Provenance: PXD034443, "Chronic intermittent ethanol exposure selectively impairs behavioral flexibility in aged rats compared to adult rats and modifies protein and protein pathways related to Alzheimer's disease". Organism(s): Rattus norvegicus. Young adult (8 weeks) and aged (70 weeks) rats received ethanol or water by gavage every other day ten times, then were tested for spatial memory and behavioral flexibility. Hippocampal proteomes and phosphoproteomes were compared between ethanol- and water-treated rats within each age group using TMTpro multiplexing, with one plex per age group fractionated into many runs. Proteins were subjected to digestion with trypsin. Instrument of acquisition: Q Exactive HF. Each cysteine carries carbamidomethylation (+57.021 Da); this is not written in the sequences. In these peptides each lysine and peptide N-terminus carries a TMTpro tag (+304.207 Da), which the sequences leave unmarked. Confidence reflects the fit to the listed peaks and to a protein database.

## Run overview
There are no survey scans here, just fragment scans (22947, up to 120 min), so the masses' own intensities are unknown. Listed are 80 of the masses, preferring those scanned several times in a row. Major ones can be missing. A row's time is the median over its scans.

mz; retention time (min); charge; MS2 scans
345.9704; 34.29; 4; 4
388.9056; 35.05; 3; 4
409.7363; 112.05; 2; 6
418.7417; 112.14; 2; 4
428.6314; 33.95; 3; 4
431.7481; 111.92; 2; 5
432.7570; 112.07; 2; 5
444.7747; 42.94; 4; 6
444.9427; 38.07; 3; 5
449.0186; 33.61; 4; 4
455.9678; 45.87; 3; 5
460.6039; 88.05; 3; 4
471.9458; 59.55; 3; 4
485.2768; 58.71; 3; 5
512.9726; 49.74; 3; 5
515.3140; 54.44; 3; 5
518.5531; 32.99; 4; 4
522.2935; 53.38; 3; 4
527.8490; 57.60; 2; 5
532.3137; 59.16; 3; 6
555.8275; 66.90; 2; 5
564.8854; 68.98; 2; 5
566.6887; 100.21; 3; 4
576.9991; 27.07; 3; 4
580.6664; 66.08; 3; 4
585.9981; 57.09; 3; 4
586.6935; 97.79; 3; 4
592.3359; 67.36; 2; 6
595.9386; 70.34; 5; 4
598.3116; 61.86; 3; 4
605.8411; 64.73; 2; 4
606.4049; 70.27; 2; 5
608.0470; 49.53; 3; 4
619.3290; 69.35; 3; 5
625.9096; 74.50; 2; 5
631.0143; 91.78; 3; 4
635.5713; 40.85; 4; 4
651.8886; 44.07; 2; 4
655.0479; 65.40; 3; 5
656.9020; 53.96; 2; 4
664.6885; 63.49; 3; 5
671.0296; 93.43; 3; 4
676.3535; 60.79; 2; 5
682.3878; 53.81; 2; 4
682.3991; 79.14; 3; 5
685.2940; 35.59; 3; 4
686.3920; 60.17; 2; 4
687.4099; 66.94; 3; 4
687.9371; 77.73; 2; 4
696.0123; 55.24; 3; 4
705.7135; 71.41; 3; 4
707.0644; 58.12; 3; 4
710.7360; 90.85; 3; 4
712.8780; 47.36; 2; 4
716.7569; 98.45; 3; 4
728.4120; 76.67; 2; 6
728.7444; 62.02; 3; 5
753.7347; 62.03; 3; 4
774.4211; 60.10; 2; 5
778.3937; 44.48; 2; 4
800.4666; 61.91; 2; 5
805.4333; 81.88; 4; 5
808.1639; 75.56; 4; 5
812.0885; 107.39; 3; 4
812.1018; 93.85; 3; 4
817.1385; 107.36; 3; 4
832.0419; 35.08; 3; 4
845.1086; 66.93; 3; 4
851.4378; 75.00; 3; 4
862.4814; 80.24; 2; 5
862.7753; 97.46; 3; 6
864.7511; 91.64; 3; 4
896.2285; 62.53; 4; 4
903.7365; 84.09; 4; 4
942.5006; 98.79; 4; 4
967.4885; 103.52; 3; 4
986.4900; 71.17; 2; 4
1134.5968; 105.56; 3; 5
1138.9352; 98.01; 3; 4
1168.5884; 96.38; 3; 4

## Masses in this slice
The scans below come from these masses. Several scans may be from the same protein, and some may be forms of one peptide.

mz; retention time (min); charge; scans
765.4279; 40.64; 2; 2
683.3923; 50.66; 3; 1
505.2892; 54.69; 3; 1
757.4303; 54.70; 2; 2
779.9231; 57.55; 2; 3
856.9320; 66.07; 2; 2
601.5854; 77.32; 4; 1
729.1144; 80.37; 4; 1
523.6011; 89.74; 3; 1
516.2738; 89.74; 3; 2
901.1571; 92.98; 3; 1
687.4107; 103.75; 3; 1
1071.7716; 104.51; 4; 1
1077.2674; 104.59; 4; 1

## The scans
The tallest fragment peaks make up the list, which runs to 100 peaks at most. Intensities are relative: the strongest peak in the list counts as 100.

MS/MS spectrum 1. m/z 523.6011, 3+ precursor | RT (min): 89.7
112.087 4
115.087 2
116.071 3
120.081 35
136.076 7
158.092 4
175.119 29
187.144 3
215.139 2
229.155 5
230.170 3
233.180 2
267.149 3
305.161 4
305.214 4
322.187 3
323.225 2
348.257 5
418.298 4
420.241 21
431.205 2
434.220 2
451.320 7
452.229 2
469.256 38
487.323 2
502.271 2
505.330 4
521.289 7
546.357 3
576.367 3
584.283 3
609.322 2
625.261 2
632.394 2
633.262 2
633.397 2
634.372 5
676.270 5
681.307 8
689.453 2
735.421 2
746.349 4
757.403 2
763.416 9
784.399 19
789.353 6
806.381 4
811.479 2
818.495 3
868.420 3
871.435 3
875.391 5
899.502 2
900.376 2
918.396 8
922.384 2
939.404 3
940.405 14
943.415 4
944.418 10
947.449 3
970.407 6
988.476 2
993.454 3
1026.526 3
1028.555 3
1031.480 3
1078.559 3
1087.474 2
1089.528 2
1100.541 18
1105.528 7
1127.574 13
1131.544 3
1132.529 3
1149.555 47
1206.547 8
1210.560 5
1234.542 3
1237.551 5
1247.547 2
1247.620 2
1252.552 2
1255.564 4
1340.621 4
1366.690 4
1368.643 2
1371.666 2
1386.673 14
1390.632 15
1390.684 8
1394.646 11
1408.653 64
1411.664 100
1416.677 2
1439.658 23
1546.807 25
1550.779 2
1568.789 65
Annotation: y(1) +R 175.119, y(2) +F 322.187, y(3) +F 469.256, y(4) +D 584.283, y(6) +IS 784.399, y(9) +TLE[+21.9819] 1149.555, b(1) +D 420.241, b(2) +T 521.289, b(3) +L 634.372, b(7) 1100.541, b(8) +F 1247.620, y(1)-NH3 158.092, y(2)-NH3 305.161, y(3)-NH3 452.229, y(7)-NH3 918.396, y(8)-NH3 1031.480, y(9)-H2O 1131.544, y(9)-NH3 1132.529, p 1568.789, immonium R-NH3 112.087, immonium F 120.081, whole tag 305.214
Putative IDs:
- DTLEISDFFR and a sodium ion in place of a proton (+21.982 Da), position not fixed by the fragments [90%]

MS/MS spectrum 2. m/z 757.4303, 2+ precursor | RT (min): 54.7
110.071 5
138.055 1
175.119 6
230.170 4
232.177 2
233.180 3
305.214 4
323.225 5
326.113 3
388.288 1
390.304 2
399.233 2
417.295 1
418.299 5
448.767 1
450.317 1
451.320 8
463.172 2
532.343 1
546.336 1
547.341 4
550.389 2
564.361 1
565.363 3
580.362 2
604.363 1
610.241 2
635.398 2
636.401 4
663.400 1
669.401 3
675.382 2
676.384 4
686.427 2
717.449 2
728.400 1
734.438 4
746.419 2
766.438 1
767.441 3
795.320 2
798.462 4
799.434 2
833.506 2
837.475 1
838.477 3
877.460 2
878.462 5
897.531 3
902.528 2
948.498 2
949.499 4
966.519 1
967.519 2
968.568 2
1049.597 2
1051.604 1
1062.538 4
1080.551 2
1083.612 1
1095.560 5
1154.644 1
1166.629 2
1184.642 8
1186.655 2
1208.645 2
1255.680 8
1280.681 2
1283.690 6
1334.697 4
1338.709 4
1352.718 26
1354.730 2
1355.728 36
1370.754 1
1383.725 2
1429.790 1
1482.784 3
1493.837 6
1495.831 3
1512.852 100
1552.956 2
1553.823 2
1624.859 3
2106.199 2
Annotation: y(1) +K 451.320, y(2) +N 565.363, y(3) +A 636.401, y(4) +M 767.441, y(5) +A 838.477, y(6) +E 967.519, b(1) +L 418.299, b(2) +E 547.341, b(3) +E 676.384, b(5) +AM 878.462, b(6) +A 949.499, a(1) 390.304, whole tag 305.214
Putative IDs:
- LEEAMANK [90%]

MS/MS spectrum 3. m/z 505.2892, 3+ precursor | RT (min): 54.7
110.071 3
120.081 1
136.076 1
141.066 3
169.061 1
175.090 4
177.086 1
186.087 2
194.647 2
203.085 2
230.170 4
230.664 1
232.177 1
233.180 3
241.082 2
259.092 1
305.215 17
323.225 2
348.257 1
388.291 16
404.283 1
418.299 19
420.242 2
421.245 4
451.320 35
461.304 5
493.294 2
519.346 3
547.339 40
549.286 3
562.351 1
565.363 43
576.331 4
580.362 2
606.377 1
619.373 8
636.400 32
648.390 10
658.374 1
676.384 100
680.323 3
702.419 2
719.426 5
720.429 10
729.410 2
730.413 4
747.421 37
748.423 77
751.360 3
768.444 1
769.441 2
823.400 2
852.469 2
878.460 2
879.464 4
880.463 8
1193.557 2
The same neutral mass as scan 2, in a different charge state and at about the same time. Recurring here: that scan's b(1), b(2), b(3), b(5), y(1), y(2) and y(3).
Annotation: y(1) +K 451.320, y(2) +N 565.363, y(3) +A 636.400, b(1) +L 418.299, b(2) +E 547.339, b(3) +E 676.384, b(4) +A 747.421, b(5) +M 878.460, y(3)-NH3 619.373, b(3)-H2O 658.374, b(4)-H2O 729.410, a(2) 519.346, a(3) 648.390, a(4) 719.426, internal AM-CO 175.090, internal AN 186.087, internal AM 203.085, internal EE-H2O 241.082, internal EE 259.092, whole tag 305.215
Putative IDs:
- LEEAMANK [99%]

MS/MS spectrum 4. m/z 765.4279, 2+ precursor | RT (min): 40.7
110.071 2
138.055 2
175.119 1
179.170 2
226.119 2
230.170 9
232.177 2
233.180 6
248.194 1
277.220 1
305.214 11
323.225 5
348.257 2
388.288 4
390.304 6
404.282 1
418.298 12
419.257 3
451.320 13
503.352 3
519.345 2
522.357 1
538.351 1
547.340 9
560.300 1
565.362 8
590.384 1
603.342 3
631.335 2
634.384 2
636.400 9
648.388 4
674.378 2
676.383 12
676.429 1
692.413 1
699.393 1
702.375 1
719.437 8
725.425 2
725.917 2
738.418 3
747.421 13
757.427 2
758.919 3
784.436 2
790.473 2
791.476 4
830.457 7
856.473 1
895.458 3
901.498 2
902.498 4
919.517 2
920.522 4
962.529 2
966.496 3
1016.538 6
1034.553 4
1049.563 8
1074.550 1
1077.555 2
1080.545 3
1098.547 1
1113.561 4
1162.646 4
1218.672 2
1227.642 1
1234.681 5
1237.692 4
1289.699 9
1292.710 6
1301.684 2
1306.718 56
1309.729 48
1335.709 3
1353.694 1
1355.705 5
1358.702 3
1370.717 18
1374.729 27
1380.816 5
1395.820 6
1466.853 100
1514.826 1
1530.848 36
Against scan 2, this peptide measures about 16.00 Da heavier. Shared peaks include scan 2's b(1), b(2), b(3), y(1), y(2) and y(3).
Annotation: y(1) +K 451.320, y(2) +N 565.362, y(3) +A 636.400, b(1) +L 418.298, b(2) +E 547.340, b(3) +E 676.383, b(4) +A 747.421, y(4)-CH4SO 719.437, y(5)-CH4SO 790.473, y(6)-CH4SO 919.517, y(6)-NH3 966.496, b(5)-CH4SO 830.457, b(6)-CH4SO 901.498, a(1) 390.304, a(2) 519.345, a(3) 648.388, whole tag 305.214
Putative IDs:
- LEEAM[+15.9949]ANK [99%]

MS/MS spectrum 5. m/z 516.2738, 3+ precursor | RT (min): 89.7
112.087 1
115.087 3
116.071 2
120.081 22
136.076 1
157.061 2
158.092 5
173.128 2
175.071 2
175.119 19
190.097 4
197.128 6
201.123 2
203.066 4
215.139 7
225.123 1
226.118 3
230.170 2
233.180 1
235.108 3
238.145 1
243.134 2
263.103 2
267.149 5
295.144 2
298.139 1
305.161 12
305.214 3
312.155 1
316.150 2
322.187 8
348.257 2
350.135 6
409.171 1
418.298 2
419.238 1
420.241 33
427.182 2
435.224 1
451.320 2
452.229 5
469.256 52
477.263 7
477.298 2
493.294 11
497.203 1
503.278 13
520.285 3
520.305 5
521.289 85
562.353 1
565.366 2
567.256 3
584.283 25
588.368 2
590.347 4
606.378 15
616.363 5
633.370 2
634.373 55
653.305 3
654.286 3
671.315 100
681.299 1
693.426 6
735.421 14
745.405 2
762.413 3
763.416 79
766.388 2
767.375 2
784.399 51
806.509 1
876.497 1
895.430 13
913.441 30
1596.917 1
Compared with scan 1, the neutral mass is about 21.98 Da lighter. The peaks in common include that scan's b(1), b(2), b(3), y(1), y(2), y(3), y(4) and y(6).
Annotation: y(1) +R 175.119, y(2) +F 322.187, y(3) +F 469.256, y(4) +D 584.283, y(5) +S 671.315, y(6) +I 784.399, y(7) +E 913.441, b(1) +D 420.241, b(2) +T 521.289, b(3) +L 634.373, b(4) +E 763.416, b(5) +I 876.497, y(1)-NH3 158.092, y(2)-NH3 305.161, y(3)-NH3 452.229, y(4)-NH3 567.256, y(5)-H2O 653.305, y(5)-NH3 654.286, y(6)-H2O 766.388, y(6)-NH3 767.375, y(7)-H2O 895.430, b(2)-H2O 503.278, b(3)-H2O 616.363, b(4)-H2O 745.405, a(2) 493.294, a(3) 606.378, a(4) 735.421, internal IS-CO 173.128, internal SD-CO 175.071, internal TL-H2O 197.128, internal IS 201.123, internal SD 203.066, internal TL 215.139, internal LE-H2O 225.123, internal DF-CO 235.108, internal LE 243.134, internal DF 263.103, internal FF-CO 267.149, internal FF 295.144, internal ISD-H2O 298.139, internal ISD 316.150, internal SDF 350.135, internal SDFF 497.203, immonium R-NH3 112.087, immonium F 120.081, whole tag 305.214
Putative IDs:
- DTLEISDFFR [99%]

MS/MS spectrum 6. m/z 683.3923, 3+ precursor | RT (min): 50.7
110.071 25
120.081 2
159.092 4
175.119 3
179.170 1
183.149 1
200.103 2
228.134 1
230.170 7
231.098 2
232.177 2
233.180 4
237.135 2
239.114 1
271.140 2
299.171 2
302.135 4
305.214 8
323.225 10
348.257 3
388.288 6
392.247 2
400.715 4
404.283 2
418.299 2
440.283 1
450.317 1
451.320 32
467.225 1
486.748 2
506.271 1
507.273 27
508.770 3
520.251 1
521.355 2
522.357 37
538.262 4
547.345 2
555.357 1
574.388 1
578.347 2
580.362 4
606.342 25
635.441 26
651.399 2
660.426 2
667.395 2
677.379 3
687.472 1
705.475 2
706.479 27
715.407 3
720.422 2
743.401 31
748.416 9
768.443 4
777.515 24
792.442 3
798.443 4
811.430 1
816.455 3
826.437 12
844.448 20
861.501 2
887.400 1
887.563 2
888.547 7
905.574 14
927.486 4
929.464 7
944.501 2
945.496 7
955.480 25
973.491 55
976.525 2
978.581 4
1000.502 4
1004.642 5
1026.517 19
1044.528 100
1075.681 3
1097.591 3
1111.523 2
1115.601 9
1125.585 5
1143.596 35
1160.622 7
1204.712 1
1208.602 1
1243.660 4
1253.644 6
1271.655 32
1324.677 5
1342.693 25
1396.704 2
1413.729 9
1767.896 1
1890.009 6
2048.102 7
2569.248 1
Annotation: y(1) +K 451.320, y(2) +A 522.357, y(3) +L 635.441, y(4) +A 706.479, y(5) +A 777.515, y(6) +Q 905.574, y(7) +V 1004.642, y(8) +A 1075.681, y(9) +E 1204.712, b(1) +S 392.247, b(2) +D 507.273, b(3) +V 606.342, b(4) +H 743.401, b(5) +T 844.448, b(6) +E 973.491, b(7) +A 1044.528, b(8) +V 1143.596, b(9) +Q 1271.655, b(10) +A 1342.693, b(11) +A 1413.729, y(6)-NH3 888.547, b(5)-H2O 826.437, b(6)-H2O 955.480, b(7)-H2O 1026.517, b(8)-H2O 1125.585, b(9)-H2O 1253.644, b(10)-H2O 1324.677, b(11)-NH3 1396.704, a(3) 578.347, a(4) 715.407, a(5) 816.455, a(6) 945.496, a(8) 1115.601, a(9) 1243.660, internal QA 200.103, internal VQ 228.134, internal TE 231.098, internal VH 237.135, internal HT 239.114, internal QAA 271.140, internal AVQ 299.171, internal TEA 302.135, internal VHTE 467.225, immonium H 110.071, whole tag 305.214
Putative IDs:
- SDVHTEAVQAALAK [99%]

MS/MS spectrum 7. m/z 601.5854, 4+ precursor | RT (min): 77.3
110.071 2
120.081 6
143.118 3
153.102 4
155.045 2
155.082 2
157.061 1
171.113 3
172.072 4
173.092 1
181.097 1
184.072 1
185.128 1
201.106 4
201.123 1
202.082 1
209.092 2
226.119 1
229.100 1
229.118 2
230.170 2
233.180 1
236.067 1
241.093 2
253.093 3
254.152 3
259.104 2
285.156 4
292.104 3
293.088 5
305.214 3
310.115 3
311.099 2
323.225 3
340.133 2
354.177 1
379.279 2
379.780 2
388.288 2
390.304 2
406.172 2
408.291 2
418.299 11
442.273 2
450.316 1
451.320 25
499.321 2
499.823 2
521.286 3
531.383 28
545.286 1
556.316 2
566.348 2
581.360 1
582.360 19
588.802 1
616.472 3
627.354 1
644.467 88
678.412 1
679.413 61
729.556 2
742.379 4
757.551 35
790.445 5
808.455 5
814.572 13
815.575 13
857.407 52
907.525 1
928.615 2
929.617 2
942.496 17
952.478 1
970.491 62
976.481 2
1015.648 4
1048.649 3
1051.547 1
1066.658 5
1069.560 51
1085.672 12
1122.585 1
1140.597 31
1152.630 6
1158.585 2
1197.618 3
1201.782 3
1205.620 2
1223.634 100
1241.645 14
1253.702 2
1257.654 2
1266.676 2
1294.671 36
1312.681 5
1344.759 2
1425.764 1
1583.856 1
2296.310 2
Annotation: y(1) +K 451.320, y(2) +M 582.360, y(3) +P 679.413, y(4) +E 808.455, y(5) +V 907.525, b(1) +H 442.273, b(2) +N 556.316, b(3) +A 627.354, b(4) +D 742.379, b(5) +D 857.407, b(6) +I 970.491, b(7) +V 1069.560, b(8) +A 1140.597, b(9) +T 1241.645, b(10) +A 1312.681, b(11) +L 1425.764, y(4)-H2O 790.445, b(6)-H2O 952.478, b(7)-H2O 1051.547, b(8)-H2O 1122.585, b(9)-H2O 1223.634, b(10)-H2O 1294.671, a(6) 942.496, internal VA-CO 143.118, internal AT-H2O 155.082, internal VA 171.113, internal AT 173.092, internal AL 185.128, internal PM-CO 201.106, internal DI-CO 201.123, internal PM 229.100, internal DI 229.118, immonium H 110.071, whole tag 305.214
Putative IDs:
- HNADDIVATALAVEPMK [99%]

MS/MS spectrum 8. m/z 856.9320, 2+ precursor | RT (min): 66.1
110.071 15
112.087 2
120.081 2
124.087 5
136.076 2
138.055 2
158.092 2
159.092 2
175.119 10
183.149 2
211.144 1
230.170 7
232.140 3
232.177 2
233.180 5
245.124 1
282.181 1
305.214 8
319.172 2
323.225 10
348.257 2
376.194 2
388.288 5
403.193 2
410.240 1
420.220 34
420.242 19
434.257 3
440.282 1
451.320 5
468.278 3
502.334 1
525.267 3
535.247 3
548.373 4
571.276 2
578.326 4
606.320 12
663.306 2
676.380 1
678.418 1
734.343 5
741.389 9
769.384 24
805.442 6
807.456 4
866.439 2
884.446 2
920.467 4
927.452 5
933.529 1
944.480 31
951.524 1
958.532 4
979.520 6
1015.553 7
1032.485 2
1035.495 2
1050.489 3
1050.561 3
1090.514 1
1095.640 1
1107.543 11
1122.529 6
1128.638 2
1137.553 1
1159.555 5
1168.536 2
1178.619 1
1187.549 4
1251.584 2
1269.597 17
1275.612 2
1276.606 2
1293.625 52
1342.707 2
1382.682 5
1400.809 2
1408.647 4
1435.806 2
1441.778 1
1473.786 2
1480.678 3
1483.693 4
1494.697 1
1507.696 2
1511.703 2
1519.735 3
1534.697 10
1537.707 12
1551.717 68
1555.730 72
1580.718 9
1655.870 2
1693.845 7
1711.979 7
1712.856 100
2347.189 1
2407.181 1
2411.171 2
Annotation: y(1) +R 175.119, y(3) +GS 319.172, y(4) +T 420.220, y(5) +D 535.247, y(6) +Q 663.306, y(7) +A 734.343, y(9) +PL 944.480, y(10) +Y 1107.543, b(1) +D 420.242, b(2) +W 606.320, b(3) +Y 769.384, b(4) +P 866.439, b(5) +L 979.520, b(6) +A 1050.561, b(7) +Q 1178.619, y(1)-NH3 158.092, y(2)-NH3 245.124, y(4)-NH3 403.193, y(9)-NH3 927.452, y(10)-NH3 1090.514, b(8)-NH3 1276.606, a(2) 578.326, a(3) 741.389, a(5) 951.524, p 1712.856, internal PLA 282.181, internal PLAQ 410.240, internal PLAQD 525.267, immonium R-NH3 112.087, immonium Y 136.076, immonium W 159.092, whole tag 305.214
Putative IDs:
- DWYPLAQDTGSR [99%]

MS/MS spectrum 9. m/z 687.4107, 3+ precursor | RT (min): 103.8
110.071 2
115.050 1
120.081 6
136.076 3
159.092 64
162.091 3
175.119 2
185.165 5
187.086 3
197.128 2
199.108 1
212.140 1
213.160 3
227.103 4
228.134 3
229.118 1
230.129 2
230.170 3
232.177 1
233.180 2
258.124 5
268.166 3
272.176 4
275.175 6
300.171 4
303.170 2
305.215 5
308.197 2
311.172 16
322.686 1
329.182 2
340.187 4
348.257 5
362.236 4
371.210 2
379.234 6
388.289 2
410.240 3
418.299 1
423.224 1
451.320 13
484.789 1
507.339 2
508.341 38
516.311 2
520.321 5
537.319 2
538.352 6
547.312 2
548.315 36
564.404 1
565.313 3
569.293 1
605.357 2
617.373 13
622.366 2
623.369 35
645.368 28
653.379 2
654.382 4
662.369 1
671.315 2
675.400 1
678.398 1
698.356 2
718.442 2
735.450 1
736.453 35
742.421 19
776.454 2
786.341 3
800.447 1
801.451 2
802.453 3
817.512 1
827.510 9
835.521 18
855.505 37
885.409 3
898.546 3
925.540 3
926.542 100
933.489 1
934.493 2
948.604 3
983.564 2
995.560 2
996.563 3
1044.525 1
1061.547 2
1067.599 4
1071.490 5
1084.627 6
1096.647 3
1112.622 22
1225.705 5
Annotation: y(1) +K 451.320, y(2) +G 508.341, y(3) +D 623.369, y(4) +I 736.453, y(5) +V 835.521, y(6) +L 948.604, b(1) +G 362.236, b(2) +W 548.315, b(3) +P 645.368, b(4) +P 742.421, b(5) +L 855.505, b(6) +A 926.542, b(7) +W 1112.622, b(8) +L 1225.705, y(3)-H2O 605.357, y(4)-H2O 718.442, y(5)-H2O 817.512, a(2) 520.321, a(3) 617.373, a(5) 827.510, a(6) 898.546, a(7) 1084.627, internal LV-CO 185.165, internal LV 213.160, internal ID 229.118, internal AW-CO 230.129, internal AW 258.124, internal WL-CO 272.176, internal WL 300.171, internal PPL 308.197, internal LAW 371.210, internal PPLA 379.234, internal PPLAW 565.313, internal PPLAWL 678.398, immonium W 159.092, whole tag 305.215
Putative IDs:
- GWPPLAWLVIDGK [99%]

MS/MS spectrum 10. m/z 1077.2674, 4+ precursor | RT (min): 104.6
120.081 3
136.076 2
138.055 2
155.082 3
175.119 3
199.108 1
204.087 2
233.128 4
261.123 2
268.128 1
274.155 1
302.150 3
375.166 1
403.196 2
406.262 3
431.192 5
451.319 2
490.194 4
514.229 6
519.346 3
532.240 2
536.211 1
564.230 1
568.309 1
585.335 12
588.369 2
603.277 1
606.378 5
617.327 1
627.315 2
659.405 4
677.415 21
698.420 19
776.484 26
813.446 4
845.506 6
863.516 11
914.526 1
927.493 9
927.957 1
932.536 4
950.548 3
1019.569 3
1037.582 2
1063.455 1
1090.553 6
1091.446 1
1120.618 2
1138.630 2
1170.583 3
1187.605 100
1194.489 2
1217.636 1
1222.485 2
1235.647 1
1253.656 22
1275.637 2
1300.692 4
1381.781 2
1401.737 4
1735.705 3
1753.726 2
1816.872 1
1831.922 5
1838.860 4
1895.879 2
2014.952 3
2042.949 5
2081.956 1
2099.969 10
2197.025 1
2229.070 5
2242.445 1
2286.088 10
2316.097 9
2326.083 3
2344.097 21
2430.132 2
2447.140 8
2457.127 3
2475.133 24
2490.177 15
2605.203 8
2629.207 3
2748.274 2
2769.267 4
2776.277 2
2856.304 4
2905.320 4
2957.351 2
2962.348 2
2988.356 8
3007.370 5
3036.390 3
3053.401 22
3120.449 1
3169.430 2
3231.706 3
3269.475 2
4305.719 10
Annotation: none made
Putative IDs: no confident match

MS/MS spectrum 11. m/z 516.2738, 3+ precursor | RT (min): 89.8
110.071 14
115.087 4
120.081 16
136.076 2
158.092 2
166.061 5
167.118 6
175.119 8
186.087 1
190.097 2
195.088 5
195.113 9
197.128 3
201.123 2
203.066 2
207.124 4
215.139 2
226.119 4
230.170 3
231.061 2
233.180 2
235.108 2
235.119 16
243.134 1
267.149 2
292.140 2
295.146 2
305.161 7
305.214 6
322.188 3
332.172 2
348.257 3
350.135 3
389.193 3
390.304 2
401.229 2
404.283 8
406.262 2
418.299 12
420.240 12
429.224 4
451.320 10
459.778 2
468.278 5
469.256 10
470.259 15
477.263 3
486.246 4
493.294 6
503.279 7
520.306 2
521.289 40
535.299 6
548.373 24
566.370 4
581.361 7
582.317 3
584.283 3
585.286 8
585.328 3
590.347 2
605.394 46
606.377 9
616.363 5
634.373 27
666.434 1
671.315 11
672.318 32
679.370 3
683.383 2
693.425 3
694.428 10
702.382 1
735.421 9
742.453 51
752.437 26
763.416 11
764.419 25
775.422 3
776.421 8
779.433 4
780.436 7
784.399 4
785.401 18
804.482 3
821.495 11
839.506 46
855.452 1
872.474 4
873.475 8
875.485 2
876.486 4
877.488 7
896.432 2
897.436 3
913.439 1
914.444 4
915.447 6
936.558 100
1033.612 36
Same precursor as scan 5 and at about the same time. Recurring here: that scan's b(4), y(1), y(2), y(3), y(4), y(5), y(6) and y(7).
Annotation: y(1) +R 175.119, y(2) +F 322.188, y(3) +F 469.256, y(4) +D 584.283, y(5) +S 671.315, y(6) +I 784.399, y(7) +E 913.439, b(1) +D 420.240, b(2) +T 521.289, b(3) +L 634.373, b(4) +E 763.416, y(1)-NH3 158.092, y(2)-NH3 305.161, b(2)-H2O 503.279, b(3)-H2O 616.363, a(2) 493.294, a(3) 606.377, a(4) 735.421, internal SDF 350.135, immonium F 120.081, whole tag 305.214
Putative IDs:
- DTLEISDFFR [99%]

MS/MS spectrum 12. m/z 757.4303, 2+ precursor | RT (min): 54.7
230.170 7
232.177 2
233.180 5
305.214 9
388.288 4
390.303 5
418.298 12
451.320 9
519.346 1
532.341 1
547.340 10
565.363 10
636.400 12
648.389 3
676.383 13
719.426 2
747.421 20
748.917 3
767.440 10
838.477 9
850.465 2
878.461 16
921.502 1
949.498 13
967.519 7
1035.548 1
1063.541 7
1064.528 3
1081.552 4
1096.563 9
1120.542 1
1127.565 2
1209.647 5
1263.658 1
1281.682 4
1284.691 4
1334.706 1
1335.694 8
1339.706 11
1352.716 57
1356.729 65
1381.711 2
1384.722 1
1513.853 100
Same precursor as scan 2 and at about the same time. The peaks in common include that scan's b(5), b(6), y(1), y(2), y(3), y(4), y(5) and y(6).
Annotation: y(1) +K 451.320, y(2) +N 565.363, y(3) +A 636.400, y(4) +M 767.440, y(5) +A 838.477, y(6) +E 967.519, y(7) +E 1096.563, b(1) +L 418.298, b(2) +E 547.340, b(3) +E 676.383, b(4) +A 747.421, b(5) +M 878.461, b(6) +A 949.498, b(7) +N 1063.541, a(1) 390.303, a(2) 519.346, a(3) 648.389, a(4) 719.426, a(5) 850.465, a(6) 921.502, a(7) 1035.548, p-NH3(2+) 748.917, p 1513.853, whole tag 305.214
Putative IDs:
- LEEAMANK [99%]

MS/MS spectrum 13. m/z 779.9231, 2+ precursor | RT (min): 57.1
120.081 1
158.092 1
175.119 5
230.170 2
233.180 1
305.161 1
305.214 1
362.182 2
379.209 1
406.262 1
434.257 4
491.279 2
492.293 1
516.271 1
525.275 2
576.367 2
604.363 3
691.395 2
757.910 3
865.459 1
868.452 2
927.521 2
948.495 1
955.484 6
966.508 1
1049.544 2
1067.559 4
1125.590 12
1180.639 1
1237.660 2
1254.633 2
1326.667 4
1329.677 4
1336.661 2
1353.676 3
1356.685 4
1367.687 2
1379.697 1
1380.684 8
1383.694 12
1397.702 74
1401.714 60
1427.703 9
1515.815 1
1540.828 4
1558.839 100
Annotation: y(1) +R 175.119, y(3) +GF 379.209, y(4) +L 492.293, y(8) 868.452, y(9) +S 955.484, y(11) +GI 1125.590, b(1) +E 434.257, b(2) +G 491.279, b(3) +I 604.363, b(4) +S 691.395, b(6) +SS 865.459, b(7) +T 966.508, b(8) +T 1067.559, b(9) +L 1180.639, b(10) +G 1237.660, y(1)-NH3 158.092, y(2)-NH3 305.161, y(3)-NH3 362.182, b(7)-H2O 948.495, b(8)-H2O 1049.544, a(1) 406.262, a(3) 576.367, p 1558.839, immonium F 120.081, whole tag 305.214
Putative IDs:
- EGISSSTTLGFR [99%]

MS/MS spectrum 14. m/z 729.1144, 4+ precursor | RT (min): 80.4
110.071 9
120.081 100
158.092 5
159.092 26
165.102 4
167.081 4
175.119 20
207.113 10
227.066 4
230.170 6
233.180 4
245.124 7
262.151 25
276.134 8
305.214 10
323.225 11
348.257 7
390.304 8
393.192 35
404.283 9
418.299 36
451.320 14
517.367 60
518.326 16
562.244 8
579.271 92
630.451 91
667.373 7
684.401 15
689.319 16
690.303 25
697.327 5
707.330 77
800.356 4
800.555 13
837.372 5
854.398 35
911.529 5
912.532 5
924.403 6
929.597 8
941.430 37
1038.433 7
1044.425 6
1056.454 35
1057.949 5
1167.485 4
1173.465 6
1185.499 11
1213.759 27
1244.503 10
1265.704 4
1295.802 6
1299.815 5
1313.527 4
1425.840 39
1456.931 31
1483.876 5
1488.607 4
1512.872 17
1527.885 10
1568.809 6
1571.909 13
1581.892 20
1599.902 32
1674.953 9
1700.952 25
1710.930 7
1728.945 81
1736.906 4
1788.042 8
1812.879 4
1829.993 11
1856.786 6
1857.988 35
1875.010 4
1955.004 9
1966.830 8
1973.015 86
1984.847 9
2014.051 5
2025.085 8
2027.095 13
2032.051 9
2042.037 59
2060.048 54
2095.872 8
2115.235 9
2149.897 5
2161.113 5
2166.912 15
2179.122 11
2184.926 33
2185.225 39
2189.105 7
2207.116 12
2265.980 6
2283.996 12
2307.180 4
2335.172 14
Annotation: y(1) +R 175.119, y(2) +S 262.151, y(3) +M 393.192, y(4) +W 579.271, y(5) +Q 707.330, y(6) +F 854.398, y(7) +S 941.430, y(8) +D 1056.454, y(9) +E 1185.499, y(12) +SSE 1488.607, y(15) +RPD 1856.786, y(16) +Q 1984.847, y(18) +AE 2184.926, y(19) +V 2283.996, b(1) +I 418.299, b(2) +V 517.367, b(3) +L 630.451, b(5) +VA 800.555, b(6) +E 929.597, b(8) +QR 1213.759, b(10) +PD 1425.840, b(11) +S 1512.872, b(12) +S 1599.902, b(13) +E 1728.945, b(14) +E 1857.988, b(15) +D 1973.015, b(16) +S 2060.048, b(17) +F 2207.116, b(18) +Q 2335.172, y(1)-NH3 158.092, y(2)-NH3 245.124, y(4)-NH3 562.244, y(5)-H2O 689.319, y(5)-NH3 690.303, y(6)-NH3 837.372, y(7)-NH3 924.403, y(9)-H2O 1167.485, y(16)-H2O 1966.830, y(17)-H2O 2095.872, y(18)-H2O 2166.912, y(19)-H2O 2265.980, b(12)-H2O 1581.892, b(13)-H2O 1710.930, b(15)-H2O 1955.004, b(16)-H2O 2042.037, b(17)-H2O 2189.105, a(1) 390.304, a(12) 1571.909, a(13) 1700.952, a(14) 1829.993, a(16) 2032.051, a(17) 2179.122, a(18) 2307.180, internal FQ 276.134, immonium F 120.081, immonium W 159.092, whole tag 305.214
Putative IDs:
- IVLVAEQRPDSSEEDSFQWMSR [99%]

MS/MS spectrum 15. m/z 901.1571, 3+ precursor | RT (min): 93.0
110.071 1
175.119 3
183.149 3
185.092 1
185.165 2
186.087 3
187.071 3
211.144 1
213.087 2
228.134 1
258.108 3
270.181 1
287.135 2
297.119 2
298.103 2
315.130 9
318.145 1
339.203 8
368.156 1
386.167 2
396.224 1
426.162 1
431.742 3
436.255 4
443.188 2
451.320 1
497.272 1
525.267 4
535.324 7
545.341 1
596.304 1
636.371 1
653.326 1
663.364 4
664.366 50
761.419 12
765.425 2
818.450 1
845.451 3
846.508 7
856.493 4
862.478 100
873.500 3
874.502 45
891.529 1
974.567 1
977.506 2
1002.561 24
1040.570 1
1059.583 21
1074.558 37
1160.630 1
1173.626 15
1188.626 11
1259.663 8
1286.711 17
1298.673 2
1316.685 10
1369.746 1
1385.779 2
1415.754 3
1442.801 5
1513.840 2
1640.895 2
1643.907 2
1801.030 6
Annotation: y(1) +R 175.119, y(5) 545.341, y(7) +GY 765.425, y(8) +P 862.478, y(8)(2+) 431.742, y(9) +D 977.506, y(10) +P 1074.558, y(11) +V 1173.626, y(12) +I 1286.711, y(13) +V 1385.779, y(14) +G 1442.801, y(15) +A 1513.840, b(1) +M 436.255, b(2) +V 535.324, b(3) +E 664.366, b(4) +P 761.419, b(5) +I 874.502, b(6) +Q 1002.561, b(7) +G 1059.583, b(8) +E 1188.626, b(9) +A 1259.663, b(10) +G 1316.685, b(11) +V 1415.754, y(8)-NH3 845.451, b(5)-H2O 856.493, b(10)-H2O 1298.673, a(3) 636.371, a(5) 846.508, a(6) 974.567, a(8) 1160.630, internal PI-CO 183.149, internal PD-CO 185.092, internal QG 186.087, internal GE 187.071, internal PI 211.144, internal PD 213.087, internal AGV 228.134, internal GEA 258.108, internal GVI 270.181, internal QGE-H2O 297.119, internal QGE 315.130, internal PGY 318.145, internal PIQ 339.203, internal QGEA 386.167, internal PIQG 396.224, internal PIQGE 525.267, internal PIQGEA 596.304
Putative IDs:
- MVEPIQGEAGVIVPDPGYLTGVR [99%]

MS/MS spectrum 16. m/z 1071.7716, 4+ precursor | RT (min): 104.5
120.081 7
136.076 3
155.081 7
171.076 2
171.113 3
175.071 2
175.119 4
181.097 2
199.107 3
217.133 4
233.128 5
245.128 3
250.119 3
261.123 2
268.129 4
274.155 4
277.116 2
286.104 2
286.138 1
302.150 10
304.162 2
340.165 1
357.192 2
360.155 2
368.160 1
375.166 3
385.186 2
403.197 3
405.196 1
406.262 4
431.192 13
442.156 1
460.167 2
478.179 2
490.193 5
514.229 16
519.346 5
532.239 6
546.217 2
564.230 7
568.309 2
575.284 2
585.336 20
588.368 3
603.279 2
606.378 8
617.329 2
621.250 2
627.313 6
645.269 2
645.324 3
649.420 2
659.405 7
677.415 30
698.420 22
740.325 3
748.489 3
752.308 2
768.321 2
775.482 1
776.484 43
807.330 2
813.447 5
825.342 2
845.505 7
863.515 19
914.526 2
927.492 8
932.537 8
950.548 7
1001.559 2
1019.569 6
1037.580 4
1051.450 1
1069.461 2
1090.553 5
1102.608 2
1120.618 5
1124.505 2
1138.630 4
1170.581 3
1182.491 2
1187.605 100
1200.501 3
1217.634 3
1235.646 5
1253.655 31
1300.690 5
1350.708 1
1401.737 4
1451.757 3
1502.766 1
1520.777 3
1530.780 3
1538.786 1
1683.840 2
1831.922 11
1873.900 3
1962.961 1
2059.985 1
Annotation: y(1) +R 175.119, y(2) +E 304.162, y(5) +PAL 585.336, y(6) +L 698.420, y(7) +D 813.447, y(8) +N 927.492, y(9) +Y 1090.553, y(10) +P 1187.605, y(11) +I 1300.690, y(12) +T 1401.737, y(13) +E 1530.780, y(16) +PGF 1831.922, y(17) +M 1962.961, b(1) +T 406.262, b(2) +L 519.346, b(3) +S 606.378, b(4) +A 677.415, b(5) +V 776.484, b(6) +S 863.515, b(7) +S 950.548, b(8) +S 1037.580, b(9) +T 1138.630, b(10) +D 1253.655, b(11) +P 1350.708, b(12) +T 1451.757, b(13) +S 1538.786, b(16) +YDG 1873.900, y(5)-NH3 568.309, y(10)-NH3 1170.581, b(3)-H2O 588.368, b(4)-H2O 659.405, b(6)-H2O 845.505, b(7)-H2O 932.537, b(8)-H2O 1019.569, b(9)-H2O 1120.618, b(10)-H2O 1235.646, b(13)-H2O 1520.777, b(14)-H2O 1683.840, b(18)-H2O 2059.985, a(4) 649.420, a(5) 748.489, internal GP 155.081, internal AV 171.113, internal SS 175.071, internal PT-H2O 181.097, internal PT 199.107, internal PF-CO 217.133, internal PY-CO 233.128, internal PF 245.128, internal PY 261.123, internal PTS-H2O 268.129, internal FE 277.116, internal PTS 286.138, internal FGP 302.150, internal PYN 375.166, internal PGFE 431.192, internal PYND 490.193, internal PGFET 532.239, internal PTSYD 564.230, internal PYNDL 603.279, internal PTSYDG 621.250, internal PGFETI 645.324, immonium F 120.081, immonium Y 136.076
Putative IDs:
- TLSAVSSSTDPTSYDGFGPFMPGFETIPYNDLPALER [99%]

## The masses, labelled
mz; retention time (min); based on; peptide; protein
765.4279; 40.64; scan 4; LEEAM[+15.9949]ANK; Gsto1
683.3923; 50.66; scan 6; SDVHTEAVQAALAK; Dip2a
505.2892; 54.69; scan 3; LEEAMANK; Gsto1
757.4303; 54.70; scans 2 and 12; LEEAMANK; Gsto1
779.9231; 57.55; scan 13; EGISSSTTLGFR; Itpka
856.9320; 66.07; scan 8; DWYPLAQDTGSR; Dip2a
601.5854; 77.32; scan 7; HNADDIVATALAVEPMK; Dip2a
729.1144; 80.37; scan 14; IVLVAEQRPDSSEEDSFQWMSR; Dip2a
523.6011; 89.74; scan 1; DTLEISDFFR plus a sodium ion in place of a proton (+21.982 Da), site not determined; Itpka
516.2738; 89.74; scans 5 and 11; DTLEISDFFR; Itpka
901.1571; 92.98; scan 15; MVEPIQGEAGVIVPDPGYLTGVR; Oat
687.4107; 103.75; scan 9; GWPPLAWLVIDGK; Dip2a
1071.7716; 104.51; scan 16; TLSAVSSSTDPTSYDGFGPFMPGFETIPYNDLPALER; Oat
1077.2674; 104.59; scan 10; not assigned; -

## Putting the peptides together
- Scans 1, 5, 11 and 13: 2 peptides of Inositol-trisphosphate 3-kinase A (Itpka, P17105). These scans cover residues 318-329 and 380-389 of its 459 residues.
- Scans 6, 7, 8, 9 and 14: 5 peptides of Disco-interacting protein 2 homolog A (Dip2a, F1LZ43). These scans cover residues 92-105, 467-479, 487-498, 809-825 and 845-866 of its 1571 residues.
- Scans 15 and 16: 2 peptides of Ornithine aminotransferase, mitochondrial (Oat, P04182). These scans cover residues 181-217 and 228-250 of its 439 residues.